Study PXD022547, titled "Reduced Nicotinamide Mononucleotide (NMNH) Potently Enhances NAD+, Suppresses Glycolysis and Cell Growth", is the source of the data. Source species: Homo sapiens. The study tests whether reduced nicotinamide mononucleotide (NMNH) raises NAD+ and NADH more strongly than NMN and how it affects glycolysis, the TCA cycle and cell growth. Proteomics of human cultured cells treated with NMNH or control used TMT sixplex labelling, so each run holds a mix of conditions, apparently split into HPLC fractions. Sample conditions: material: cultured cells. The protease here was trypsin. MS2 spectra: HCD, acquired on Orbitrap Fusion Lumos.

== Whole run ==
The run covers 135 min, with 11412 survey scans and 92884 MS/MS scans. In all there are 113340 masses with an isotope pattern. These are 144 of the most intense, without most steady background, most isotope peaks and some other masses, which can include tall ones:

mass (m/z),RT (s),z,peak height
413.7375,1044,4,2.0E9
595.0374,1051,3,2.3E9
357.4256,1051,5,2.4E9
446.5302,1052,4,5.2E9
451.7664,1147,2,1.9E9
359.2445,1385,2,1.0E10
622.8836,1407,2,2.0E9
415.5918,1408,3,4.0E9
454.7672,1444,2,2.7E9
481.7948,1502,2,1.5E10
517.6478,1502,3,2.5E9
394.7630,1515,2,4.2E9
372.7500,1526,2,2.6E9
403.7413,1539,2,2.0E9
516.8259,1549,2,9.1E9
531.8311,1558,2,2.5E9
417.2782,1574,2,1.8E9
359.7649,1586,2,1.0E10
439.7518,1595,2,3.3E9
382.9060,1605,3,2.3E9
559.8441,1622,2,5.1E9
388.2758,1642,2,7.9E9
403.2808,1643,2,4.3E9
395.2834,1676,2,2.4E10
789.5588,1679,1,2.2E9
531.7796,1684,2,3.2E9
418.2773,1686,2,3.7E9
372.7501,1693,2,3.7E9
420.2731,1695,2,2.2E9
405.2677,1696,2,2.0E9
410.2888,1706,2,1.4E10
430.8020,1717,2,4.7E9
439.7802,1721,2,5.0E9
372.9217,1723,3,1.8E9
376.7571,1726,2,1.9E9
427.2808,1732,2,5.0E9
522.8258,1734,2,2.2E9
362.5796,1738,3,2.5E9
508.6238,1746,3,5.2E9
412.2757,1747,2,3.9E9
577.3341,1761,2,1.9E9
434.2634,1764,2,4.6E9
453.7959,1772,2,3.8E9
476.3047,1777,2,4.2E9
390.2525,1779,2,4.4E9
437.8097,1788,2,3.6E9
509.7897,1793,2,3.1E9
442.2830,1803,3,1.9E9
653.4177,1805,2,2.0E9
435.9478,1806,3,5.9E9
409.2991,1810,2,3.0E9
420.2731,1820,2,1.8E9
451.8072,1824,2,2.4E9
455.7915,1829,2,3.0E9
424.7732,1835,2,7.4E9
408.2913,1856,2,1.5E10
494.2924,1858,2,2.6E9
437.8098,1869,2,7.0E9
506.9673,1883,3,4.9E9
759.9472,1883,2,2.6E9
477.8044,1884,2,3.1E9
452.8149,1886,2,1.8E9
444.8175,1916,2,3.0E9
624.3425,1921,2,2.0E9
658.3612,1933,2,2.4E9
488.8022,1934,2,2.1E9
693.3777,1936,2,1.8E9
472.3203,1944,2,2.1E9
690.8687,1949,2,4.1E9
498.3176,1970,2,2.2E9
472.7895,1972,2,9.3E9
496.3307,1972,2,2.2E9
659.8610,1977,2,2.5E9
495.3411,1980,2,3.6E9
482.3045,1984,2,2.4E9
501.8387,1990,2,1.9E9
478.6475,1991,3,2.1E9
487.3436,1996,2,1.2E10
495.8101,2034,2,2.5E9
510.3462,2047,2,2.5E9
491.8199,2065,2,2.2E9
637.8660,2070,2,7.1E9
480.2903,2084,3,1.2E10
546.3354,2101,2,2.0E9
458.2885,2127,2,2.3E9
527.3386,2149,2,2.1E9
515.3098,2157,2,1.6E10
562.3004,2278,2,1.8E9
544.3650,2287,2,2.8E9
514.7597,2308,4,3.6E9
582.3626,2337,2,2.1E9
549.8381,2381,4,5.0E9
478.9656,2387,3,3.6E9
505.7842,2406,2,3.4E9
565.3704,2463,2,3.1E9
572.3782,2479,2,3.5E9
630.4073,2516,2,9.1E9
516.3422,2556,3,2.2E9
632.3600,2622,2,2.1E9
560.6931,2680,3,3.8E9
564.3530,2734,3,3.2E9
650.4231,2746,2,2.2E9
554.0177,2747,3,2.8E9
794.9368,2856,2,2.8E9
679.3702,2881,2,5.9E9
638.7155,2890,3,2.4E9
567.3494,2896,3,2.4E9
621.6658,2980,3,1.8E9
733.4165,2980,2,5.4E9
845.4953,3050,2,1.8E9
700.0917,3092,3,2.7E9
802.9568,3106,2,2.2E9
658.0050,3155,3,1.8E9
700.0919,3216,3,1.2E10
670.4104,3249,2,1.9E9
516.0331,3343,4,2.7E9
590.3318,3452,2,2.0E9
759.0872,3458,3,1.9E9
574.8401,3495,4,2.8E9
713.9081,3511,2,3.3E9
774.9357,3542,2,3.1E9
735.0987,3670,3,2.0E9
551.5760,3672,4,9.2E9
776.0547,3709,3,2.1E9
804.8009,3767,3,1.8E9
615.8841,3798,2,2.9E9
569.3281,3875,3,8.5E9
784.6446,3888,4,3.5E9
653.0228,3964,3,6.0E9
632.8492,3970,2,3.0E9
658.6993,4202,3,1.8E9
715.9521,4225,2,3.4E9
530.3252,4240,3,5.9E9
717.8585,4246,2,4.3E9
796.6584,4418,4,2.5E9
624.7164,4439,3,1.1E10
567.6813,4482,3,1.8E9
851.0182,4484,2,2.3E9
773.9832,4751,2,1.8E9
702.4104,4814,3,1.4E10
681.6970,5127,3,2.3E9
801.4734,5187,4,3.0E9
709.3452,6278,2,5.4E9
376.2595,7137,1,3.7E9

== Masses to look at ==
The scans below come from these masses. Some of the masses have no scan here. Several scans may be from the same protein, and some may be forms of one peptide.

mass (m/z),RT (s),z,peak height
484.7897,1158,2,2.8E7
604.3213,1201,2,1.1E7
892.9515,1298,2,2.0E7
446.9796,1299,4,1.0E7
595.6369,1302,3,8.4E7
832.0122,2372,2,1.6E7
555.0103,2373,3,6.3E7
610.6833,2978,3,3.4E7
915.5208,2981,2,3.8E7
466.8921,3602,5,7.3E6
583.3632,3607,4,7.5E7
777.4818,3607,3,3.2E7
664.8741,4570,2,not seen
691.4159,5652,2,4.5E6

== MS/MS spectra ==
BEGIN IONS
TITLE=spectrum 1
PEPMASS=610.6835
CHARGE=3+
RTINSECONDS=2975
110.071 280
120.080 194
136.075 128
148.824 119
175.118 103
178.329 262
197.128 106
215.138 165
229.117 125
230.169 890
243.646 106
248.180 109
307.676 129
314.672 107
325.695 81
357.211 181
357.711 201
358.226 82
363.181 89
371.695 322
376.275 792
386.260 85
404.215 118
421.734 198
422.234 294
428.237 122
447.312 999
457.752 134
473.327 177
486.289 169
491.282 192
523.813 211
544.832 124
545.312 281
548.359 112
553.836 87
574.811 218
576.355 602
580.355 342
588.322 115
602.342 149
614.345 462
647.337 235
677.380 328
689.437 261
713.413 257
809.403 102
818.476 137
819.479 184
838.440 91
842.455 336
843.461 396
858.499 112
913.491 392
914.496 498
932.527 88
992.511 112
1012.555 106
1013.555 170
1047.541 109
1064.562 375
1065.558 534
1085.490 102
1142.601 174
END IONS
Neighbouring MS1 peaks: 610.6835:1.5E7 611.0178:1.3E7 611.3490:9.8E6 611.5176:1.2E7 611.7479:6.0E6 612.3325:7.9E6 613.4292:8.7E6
Likeliest peptide: [TMT6plex]-QQQVEAVELEAK[TMT6plex], 0.99
Source protein: Kinectin (KTN1, Q86UP2)
Assigned peaks: 376.275 is y1, 447.312 is y2, 576.355 is y3, 689.437 is y4, 818.476 is y5, 358.226 is b1, 486.289 is b2, 614.345 is b3, 713.413 is b4, 842.455 is b5, 913.491 is b6, 1012.555 is b7, 230.169 is intact tag

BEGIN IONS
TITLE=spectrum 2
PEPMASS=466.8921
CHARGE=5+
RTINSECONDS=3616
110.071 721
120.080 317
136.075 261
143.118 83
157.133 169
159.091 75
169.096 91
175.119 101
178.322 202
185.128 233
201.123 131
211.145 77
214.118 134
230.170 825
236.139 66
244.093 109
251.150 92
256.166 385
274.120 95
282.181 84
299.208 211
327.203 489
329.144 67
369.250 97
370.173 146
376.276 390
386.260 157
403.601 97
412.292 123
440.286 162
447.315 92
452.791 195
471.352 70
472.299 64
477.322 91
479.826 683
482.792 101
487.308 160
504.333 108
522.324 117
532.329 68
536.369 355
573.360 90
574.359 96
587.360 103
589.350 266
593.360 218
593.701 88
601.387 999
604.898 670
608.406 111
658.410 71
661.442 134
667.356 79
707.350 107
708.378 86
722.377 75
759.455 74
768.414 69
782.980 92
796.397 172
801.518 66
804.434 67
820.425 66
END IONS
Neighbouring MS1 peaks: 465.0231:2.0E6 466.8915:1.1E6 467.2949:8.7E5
Likeliest peptide: LAAAILGGVDQIHIK[TMT6plex]PGAK[TMT6plex], 0.99
Source protein: rRNA 2'-O-methyltransferase fibrillarin (FBL, P22087)
Assigned peaks: 376.276 is y1, 447.315 is y2, 504.333 is y3, 601.387 is y4, 479.826 is y5^2, 536.369 is y6^2, 604.898 is y7^2, 403.601 is y7^3, 661.442 is y8^2, 782.980 is y10^2, 522.324 is y10^3, 574.359 is y12^3, 593.360 is y13^3, 185.128 is b2, 256.166 is b3, 327.203 is b4, 440.286 is b5, 487.308 is y3-NH3, 157.133 is a2, 299.208 is a4, 412.292 is a5, 214.118 is int(AAA), 244.093 is int(DQ), 251.150 is int(IH), 329.144 is int(GGVD), 369.250 is int(AAIL), 471.352 is int(IK[TMT6plex]), 608.406 is int(HIK[TMT6plex]), 110.071 is H immonium, 230.170 is intact tag

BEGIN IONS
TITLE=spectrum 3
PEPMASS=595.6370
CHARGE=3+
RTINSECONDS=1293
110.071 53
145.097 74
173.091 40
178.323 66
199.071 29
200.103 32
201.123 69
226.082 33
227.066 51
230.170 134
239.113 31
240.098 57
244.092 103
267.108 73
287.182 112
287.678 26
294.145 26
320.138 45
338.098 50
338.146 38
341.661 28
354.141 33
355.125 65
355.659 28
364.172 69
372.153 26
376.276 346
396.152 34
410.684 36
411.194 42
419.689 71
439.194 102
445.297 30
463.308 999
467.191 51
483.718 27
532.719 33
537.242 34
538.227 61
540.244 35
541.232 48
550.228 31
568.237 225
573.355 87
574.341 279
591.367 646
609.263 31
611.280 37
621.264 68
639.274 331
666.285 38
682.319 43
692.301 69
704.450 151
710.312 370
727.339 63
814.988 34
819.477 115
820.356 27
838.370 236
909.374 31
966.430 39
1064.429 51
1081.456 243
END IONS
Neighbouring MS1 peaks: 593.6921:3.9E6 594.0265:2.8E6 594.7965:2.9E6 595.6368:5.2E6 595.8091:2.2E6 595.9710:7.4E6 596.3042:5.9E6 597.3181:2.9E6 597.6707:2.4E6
Likeliest peptide: TAEHEAAQQDLQSK[TMT6plex], 0.99
Source protein: Kinectin (KTN1, Q86UP2)
Assigned peaks: 376.276 is y1, 463.308 is y2, 591.367 is y3, 704.450 is y4, 819.477 is y5, 173.091 is b2, 439.194 is b4, 568.237 is b5, 639.274 is b6, 320.138 is b6^2, 710.312 is b7, 355.659 is b7^2, 838.370 is b8, 419.689 is b8^2, 966.430 is b9, 483.718 is b9^2, 1081.456 is b10, 541.232 is b10^2, 445.297 is y2-H2O, 573.355 is y3-H2O, 574.341 is y3-NH3, 287.182 is y3-H2O^2, 550.228 is b5-H2O, 621.264 is b6-H2O, 692.301 is b7-H2O, 820.356 is b8-H2O, 410.684 is b8-H2O^2, 1064.429 is b10-NH3, 532.719 is b10-NH3^2, 145.097 is a2, 540.244 is a5, 611.280 is a6, 682.319 is a7, 200.103 is int(AQ), 239.113 is int(EH-CO), 244.092 is int(QD), 267.108 is int(EH), 338.146 is int(AEH), 372.153 is int(QQD), 396.152 is int(EHE), 467.191 is int(AEHE), 110.071 is H immonium, 230.170 is intact tag

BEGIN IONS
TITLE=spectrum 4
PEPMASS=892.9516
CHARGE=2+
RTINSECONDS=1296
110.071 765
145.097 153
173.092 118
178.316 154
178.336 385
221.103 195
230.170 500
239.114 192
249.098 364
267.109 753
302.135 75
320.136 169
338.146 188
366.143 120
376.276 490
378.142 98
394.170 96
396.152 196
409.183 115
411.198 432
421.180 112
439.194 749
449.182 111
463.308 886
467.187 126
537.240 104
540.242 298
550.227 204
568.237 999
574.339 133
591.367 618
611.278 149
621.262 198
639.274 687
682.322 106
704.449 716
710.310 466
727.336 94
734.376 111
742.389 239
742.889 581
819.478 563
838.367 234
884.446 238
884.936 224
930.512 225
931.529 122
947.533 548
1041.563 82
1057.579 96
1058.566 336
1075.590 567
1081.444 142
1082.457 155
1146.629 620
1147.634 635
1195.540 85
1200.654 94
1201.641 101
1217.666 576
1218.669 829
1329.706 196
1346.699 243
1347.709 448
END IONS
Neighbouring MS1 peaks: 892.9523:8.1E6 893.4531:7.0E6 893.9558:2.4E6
The same neutral mass as scan 3, in a different charge state and at about the same time. The peaks in common include scan 3's b7, b8, b10, y1, y2, y3, y4 and y5.
Likeliest peptide: TAEHEAAQQDLQSK[TMT6plex], 0.99
Source protein: Kinectin (KTN1, Q86UP2)
Assigned peaks: 376.276 is y1, 463.308 is y2, 591.367 is y3, 704.449 is y4, 819.478 is y5, 947.533 is y6, 1075.590 is y7, 1146.629 is y8, 1217.666 is y9, 1346.699 is y10, 742.389 is y11^2, 173.092 is b2, 302.135 is b3, 439.194 is b4, 568.237 is b5, 639.274 is b6, 710.310 is b7, 838.367 is b8, 1081.444 is b10, 574.339 is y3-NH3, 930.512 is y6-NH3, 1057.579 is y7-H2O, 1058.566 is y7-NH3, 421.180 is b4-H2O, 550.227 is b5-H2O, 621.262 is b6-H2O, 145.097 is a2, 411.198 is a4, 540.242 is a5, 611.278 is a6, 884.446 is parent-NH3^2, 239.114 is int(EH-CO), 249.098 is int(EH-H2O), 267.109 is int(EH), 320.136 is int(AEH-H2O), 338.146 is int(AEH), 378.142 is int(EHE-H2O), 396.152 is int(EHE), 409.183 is int(HEAA), 467.187 is int(AEHE), 110.071 is H immonium, 230.170 is intact tag, 1082.457 is b10+i, 1147.634 is y8+i, 1218.669 is y9+i

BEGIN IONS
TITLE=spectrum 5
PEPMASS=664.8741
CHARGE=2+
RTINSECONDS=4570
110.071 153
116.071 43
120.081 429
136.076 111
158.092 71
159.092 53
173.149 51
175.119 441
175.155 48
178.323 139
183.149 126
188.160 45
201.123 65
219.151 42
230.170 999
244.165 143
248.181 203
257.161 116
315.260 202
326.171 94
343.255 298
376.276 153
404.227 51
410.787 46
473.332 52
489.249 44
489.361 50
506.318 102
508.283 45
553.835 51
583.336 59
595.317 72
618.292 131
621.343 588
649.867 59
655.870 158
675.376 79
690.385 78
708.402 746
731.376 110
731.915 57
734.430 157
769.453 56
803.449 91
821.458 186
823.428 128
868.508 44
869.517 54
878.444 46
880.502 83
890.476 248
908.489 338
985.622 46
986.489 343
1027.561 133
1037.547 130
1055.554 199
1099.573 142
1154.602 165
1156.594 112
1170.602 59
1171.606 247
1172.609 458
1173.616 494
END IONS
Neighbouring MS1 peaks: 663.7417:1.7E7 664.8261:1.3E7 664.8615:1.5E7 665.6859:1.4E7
Likeliest peptide: [TMT6plex]-LYDLSSFVR, 0.99
Source protein: Fatty acid 2-hydroxylase (FA2H, Q7L5A8)
Assigned peaks: 175.119 is y1, 508.283 is y4, 595.317 is y5, 708.402 is y6, 823.428 is y7, 986.489 is y8, 343.255 is b1, 506.318 is b2, 621.343 is b3, 734.430 is b4, 821.458 is b5, 908.489 is b6, 1055.554 is b7, 158.092 is y1-NH3, 257.161 is y2-NH3, 404.227 is y3-NH3, 690.385 is y6-H2O, 803.449 is b5-H2O, 890.476 is b6-H2O, 1037.547 is b7-H2O, 315.260 is a1, 1027.561 is a7, 655.870 is parent-H2O^2, 201.123 is int(LS), 120.081 is F immonium, 136.076 is Y immonium, 230.170 is intact tag

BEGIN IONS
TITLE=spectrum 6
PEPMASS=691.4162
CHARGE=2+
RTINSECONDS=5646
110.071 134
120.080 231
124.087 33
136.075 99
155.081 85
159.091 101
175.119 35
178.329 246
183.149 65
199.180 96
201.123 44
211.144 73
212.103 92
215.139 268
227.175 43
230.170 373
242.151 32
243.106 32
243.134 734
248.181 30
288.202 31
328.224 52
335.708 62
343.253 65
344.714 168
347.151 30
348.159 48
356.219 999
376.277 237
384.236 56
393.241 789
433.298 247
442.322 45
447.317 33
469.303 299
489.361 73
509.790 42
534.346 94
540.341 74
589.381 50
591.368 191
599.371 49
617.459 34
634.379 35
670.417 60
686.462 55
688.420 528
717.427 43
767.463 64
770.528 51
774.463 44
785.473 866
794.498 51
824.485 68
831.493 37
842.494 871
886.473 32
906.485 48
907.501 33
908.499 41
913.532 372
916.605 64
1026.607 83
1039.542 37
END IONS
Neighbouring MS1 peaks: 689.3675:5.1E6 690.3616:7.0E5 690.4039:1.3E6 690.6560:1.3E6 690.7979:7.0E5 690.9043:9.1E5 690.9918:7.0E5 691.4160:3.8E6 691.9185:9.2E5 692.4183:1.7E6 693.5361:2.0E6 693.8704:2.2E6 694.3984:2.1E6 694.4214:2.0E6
Likeliest peptide: ILELESHLAK[TMT6plex], 0.95
Source protein: Hamartin (TSC1, Q92574)
Assigned peaks: 376.277 is y1, 447.317 is y2, 913.532 is y6, 1026.607 is y7, 227.175 is b2, 356.219 is b3, 469.303 is b4, 767.463 is y5-NH3, 384.236 is y5-NH3^2, 199.180 is a2, 328.224 is a3, 110.071 is H immonium, 230.170 is intact tag

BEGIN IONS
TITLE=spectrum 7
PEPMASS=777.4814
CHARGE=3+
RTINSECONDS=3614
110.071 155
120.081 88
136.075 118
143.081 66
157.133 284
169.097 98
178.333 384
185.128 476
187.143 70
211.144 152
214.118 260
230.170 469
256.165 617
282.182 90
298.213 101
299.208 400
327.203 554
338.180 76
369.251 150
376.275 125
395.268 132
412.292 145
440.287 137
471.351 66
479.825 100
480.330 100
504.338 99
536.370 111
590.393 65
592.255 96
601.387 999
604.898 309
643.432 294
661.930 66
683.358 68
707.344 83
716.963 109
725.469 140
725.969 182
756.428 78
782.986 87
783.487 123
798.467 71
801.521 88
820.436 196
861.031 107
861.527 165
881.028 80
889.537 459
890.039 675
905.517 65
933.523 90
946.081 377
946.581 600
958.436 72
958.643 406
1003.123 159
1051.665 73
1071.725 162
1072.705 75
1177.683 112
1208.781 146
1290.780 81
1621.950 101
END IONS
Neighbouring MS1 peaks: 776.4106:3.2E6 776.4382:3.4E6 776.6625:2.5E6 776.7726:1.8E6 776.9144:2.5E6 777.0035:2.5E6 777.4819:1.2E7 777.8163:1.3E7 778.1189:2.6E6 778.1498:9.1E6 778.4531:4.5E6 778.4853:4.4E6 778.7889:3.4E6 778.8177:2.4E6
The same neutral mass as scan 2, in a different charge state and at about the same time. Recurring here: that scan's b5, y1, y3, y4, y5^2, y6^2, y7^2 and y10^2.
Likeliest peptide: LAAAILGGVDQIHIK[TMT6plex]PGAK[TMT6plex], 0.99
Source protein: rRNA 2'-O-methyltransferase fibrillarin (FBL, P22087)
Assigned peaks: 376.275 is y1, 504.338 is y3, 601.387 is y4, 958.643 is y5, 479.825 is y5^2, 1071.725 is y6, 536.370 is y6^2, 1208.781 is y7, 604.898 is y7^2, 725.469 is y9^2, 782.986 is y10^2, 861.031 is y12^2, 889.537 is y13^2, 946.081 is y14^2, 185.128 is b2, 256.165 is b3, 327.203 is b4, 440.287 is b5, 716.963 is y9-NH3^2, 881.028 is y13-NH3^2, 157.133 is a2, 299.208 is a4, 412.292 is a5, 143.081 is int(AA), 214.118 is int(AAA), 298.213 is int(AIL), 369.251 is int(AAIL), 471.351 is int(IK[TMT6plex]), 110.071 is H immonium, 230.170 is intact tag, 480.330 is y5^2+i, 725.969 is y9^2+i, 783.487 is y10^2+i, 861.527 is y12^2+i, 890.039 is y13^2+i, 946.581 is y14^2+i

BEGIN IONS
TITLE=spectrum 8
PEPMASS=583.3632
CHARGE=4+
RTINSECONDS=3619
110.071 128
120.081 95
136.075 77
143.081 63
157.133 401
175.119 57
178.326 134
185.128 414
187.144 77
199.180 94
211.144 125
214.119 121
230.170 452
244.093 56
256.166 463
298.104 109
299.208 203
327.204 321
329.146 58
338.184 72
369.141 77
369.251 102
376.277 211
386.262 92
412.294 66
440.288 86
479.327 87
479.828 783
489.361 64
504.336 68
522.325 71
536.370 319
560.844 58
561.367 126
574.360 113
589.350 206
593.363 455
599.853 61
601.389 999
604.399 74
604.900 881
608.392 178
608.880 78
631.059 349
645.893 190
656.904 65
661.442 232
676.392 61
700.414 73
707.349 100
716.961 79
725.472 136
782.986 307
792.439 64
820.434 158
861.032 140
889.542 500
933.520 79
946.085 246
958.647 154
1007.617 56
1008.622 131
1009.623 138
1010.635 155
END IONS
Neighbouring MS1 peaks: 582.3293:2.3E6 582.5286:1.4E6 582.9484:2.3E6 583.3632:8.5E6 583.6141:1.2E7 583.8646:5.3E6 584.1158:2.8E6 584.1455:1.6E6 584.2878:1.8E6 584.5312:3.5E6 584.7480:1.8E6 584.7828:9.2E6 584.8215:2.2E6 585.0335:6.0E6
The same neutral mass as scan 2, in a different charge state and at about the same time. The peaks in common include scan 2's y5^2, y6^2, y7^2, y8^2, y10^2, y10^3, y12^3 and y13^3.
Likeliest peptide: LAAAILGGVDQIHIK[TMT6plex]PGAK[TMT6plex], 0.99
Source protein: rRNA 2'-O-methyltransferase fibrillarin (FBL, P22087)
Assigned peaks: 376.277 is y1, 504.336 is y3, 601.389 is y4, 958.647 is y5, 479.828 is y5^2, 536.370 is y6^2, 604.900 is y7^2, 661.442 is y8^2, 725.472 is y9^2, 782.986 is y10^2, 522.325 is y10^3, 861.032 is y12^2, 574.360 is y12^3, 889.542 is y13^2, 593.363 is y13^3, 946.085 is y14^2, 631.059 is y14^3, 185.128 is b2, 256.166 is b3, 327.204 is b4, 440.288 is b5, 716.961 is y9-NH3^2, 157.133 is a2, 299.208 is a4, 412.294 is a5, 143.081 is int(AA), 214.119 is int(AAA), 244.093 is int(DQ), 329.146 is int(GGVD), 369.251 is int(AAIL), 110.071 is H immonium, 230.170 is intact tag

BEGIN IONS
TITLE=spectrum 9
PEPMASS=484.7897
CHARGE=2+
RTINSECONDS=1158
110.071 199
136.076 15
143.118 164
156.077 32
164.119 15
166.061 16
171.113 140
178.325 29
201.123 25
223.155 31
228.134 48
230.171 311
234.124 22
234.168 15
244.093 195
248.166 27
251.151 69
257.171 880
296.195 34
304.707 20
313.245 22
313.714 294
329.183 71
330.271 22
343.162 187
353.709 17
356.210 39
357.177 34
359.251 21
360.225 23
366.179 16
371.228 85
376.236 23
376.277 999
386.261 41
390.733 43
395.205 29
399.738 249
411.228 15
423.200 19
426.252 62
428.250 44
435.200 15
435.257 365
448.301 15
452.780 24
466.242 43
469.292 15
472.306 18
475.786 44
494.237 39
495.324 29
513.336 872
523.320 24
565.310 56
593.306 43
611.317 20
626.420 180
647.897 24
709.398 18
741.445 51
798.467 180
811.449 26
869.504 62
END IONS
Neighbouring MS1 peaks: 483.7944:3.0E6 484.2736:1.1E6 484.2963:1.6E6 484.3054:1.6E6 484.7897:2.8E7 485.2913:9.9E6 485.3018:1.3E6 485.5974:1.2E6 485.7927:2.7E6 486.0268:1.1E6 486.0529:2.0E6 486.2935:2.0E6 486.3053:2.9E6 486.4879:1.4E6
Likeliest peptide: VAGDLHK[TMT6plex], 0.99
Source protein: Kinectin (KTN1, Q86UP2)
Assigned peaks: 376.277 is y1, 513.336 is y2, 626.420 is y3, 741.445 is y4, 371.228 is y4^2, 798.467 is y5, 399.738 is y5^2, 869.504 is y6, 435.257 is y6^2, 171.113 is b2, 228.134 is b3, 343.162 is b4, 593.306 is b6, 359.251 is y1-NH3, 495.324 is y2-H2O, 390.733 is y5-H2O^2, 426.252 is y6-H2O^2, 143.118 is a2, 565.310 is a6, 475.786 is parent-H2O^2, 223.155 is int(LH-CO), 244.093 is int(AGD), 251.151 is int(LH), 357.177 is int(AGDL), 366.179 is int(DLH), 423.200 is int(GDLH), 110.071 is H immonium, 230.171 is intact tag

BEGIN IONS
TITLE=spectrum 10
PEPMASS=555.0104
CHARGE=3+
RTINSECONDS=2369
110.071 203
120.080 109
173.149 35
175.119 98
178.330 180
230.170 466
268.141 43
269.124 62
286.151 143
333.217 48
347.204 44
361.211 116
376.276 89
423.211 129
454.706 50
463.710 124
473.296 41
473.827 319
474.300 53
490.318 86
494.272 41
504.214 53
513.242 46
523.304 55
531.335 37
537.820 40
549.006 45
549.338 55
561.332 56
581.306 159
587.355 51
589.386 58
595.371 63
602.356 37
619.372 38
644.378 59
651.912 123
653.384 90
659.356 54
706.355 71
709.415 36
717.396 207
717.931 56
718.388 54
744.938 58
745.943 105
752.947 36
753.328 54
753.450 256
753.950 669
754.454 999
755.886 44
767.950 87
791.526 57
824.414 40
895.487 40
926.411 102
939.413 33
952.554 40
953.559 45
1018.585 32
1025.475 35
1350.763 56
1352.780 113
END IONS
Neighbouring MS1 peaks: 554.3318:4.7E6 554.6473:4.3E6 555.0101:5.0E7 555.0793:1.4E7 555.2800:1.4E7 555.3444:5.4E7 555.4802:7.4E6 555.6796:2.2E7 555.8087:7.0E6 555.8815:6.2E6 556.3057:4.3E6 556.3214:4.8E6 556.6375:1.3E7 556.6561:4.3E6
Likeliest peptide: [TMT6plex]-MLQDK[TMT6plex]VNK[TMT6plex], 0.99
Source protein: Kinectin (KTN1, Q86UP2)
Assigned peaks: 376.276 is y1, 490.318 is y2, 589.386 is y3, 473.827 is y4^2, 531.335 is y5^2, 595.371 is y6^2, 651.912 is y7^2, 361.211 is b1, 474.300 is b2, 602.356 is b3, 537.820 is b5^2, 587.355 is b6^2, 644.378 is b7^2, 473.296 is y2-NH3, 333.217 is a1, 549.006 is parent-H2O^3, 549.338 is parent-NH3^3, 230.170 is intact tag

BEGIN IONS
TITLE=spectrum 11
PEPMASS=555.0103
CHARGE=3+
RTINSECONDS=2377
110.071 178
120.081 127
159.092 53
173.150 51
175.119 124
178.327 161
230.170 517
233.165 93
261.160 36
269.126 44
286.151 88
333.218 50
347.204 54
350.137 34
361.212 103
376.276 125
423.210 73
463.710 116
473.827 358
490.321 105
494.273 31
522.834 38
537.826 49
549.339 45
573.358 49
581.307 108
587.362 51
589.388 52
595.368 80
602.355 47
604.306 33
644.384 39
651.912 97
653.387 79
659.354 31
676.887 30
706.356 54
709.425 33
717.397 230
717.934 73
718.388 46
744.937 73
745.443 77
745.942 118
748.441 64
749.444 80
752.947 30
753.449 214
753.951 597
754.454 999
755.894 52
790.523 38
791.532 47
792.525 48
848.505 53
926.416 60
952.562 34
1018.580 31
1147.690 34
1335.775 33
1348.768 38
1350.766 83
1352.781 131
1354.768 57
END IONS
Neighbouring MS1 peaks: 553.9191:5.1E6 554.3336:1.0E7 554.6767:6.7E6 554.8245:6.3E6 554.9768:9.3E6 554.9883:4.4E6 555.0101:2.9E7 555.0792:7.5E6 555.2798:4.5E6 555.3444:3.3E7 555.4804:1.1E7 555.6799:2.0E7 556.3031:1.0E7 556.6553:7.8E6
Same precursor as scan 10 and at about the same time. Recurring here: that scan's b6^2, b7^2, y1, y2, y3, y4^2, y6^2 and y7^2.
Likeliest peptide: [TMT6plex]-MLQDK[TMT6plex]VNK[TMT6plex], 0.99
Source protein: Kinectin (KTN1, Q86UP2)
Assigned peaks: 376.276 is y1, 490.321 is y2, 589.388 is y3, 473.827 is y4^2, 595.368 is y6^2, 651.912 is y7^2, 361.212 is b1, 602.355 is b3, 537.826 is b5^2, 587.362 is b6^2, 644.384 is b7^2, 333.218 is a1, 549.339 is parent-NH3^3, 230.170 is intact tag

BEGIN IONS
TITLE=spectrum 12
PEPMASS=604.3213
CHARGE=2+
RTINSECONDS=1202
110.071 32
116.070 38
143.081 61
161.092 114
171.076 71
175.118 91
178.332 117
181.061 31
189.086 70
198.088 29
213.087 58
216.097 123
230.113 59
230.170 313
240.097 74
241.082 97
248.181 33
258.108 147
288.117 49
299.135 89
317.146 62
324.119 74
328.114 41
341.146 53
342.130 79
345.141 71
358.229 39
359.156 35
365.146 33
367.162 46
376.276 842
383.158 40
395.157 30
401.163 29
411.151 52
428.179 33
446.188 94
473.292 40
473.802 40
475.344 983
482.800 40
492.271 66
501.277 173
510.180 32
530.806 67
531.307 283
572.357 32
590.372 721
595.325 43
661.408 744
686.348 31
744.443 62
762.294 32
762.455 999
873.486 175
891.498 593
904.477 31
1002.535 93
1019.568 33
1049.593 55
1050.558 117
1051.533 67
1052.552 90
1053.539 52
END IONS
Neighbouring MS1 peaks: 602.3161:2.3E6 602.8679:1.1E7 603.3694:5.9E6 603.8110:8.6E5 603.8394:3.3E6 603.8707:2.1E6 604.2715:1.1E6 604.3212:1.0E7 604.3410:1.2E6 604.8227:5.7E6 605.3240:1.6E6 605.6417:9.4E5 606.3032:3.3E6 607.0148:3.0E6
Likeliest peptide: TSQETADVK[TMT6plex], 0.99
Source protein: Nuclear pore complex protein Nup93 (NUP93, Q8N1F7)
Assigned peaks: 376.276 is y1, 475.344 is y2, 590.372 is y3, 661.408 is y4, 762.455 is y5, 891.498 is y6, 189.086 is b2, 317.146 is b3, 446.188 is b4, 572.357 is y3-H2O, 744.443 is y5-H2O, 873.486 is y6-H2O, 1002.535 is y7-NH3, 501.277 is y7-H2O^2, 171.076 is b2-H2O, 299.135 is b3-H2O, 428.179 is b4-H2O, 161.092 is a2, 198.088 is int(SQ-H2O), 216.097 is int(SQ), 230.113 is int(QE-CO), 240.097 is int(QE-H2O), 258.108 is int(QE), 288.117 is int(TAD), 341.146 is int(QET-H2O), 345.141 is int(SQE), 359.156 is int(QET), 230.170 is intact tag

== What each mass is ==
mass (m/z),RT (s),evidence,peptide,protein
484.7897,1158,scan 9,VAGDLHK[TMT6plex],KTN1
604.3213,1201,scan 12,TSQETADVK[TMT6plex],NUP93
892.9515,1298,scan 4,TAEHEAAQQDLQSK[TMT6plex],KTN1
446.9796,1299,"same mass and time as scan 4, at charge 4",TAEHEAAQQDLQSK[TMT6plex],KTN1
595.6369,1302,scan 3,TAEHEAAQQDLQSK[TMT6plex],KTN1
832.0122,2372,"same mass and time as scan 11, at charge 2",[TMT6plex]-MLQDK[TMT6plex]VNK[TMT6plex],KTN1
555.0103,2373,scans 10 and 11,[TMT6plex]-MLQDK[TMT6plex]VNK[TMT6plex],KTN1
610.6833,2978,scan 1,[TMT6plex]-QQQVEAVELEAK[TMT6plex],KTN1
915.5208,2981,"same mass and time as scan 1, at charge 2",[TMT6plex]-QQQVEAVELEAK[TMT6plex],KTN1
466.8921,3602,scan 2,LAAAILGGVDQIHIK[TMT6plex]PGAK[TMT6plex],FBL
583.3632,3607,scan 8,LAAAILGGVDQIHIK[TMT6plex]PGAK[TMT6plex],FBL
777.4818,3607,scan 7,LAAAILGGVDQIHIK[TMT6plex]PGAK[TMT6plex],FBL
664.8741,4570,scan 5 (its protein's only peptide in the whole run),[TMT6plex]-LYDLSSFVR,FA2H (rests on one peptide)
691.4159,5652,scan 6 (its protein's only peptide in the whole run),ILELESHLAK[TMT6plex],TSC1 (rests on one peptide)

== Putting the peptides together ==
- Scans 1, 3, 4, 9, 10 and 11: 4 peptides of Kinectin (KTN1, Q86UP2). These scans cover residues 508-521, 1049-1056, 1062-1073 and 1279-1285 of its 1357 residues.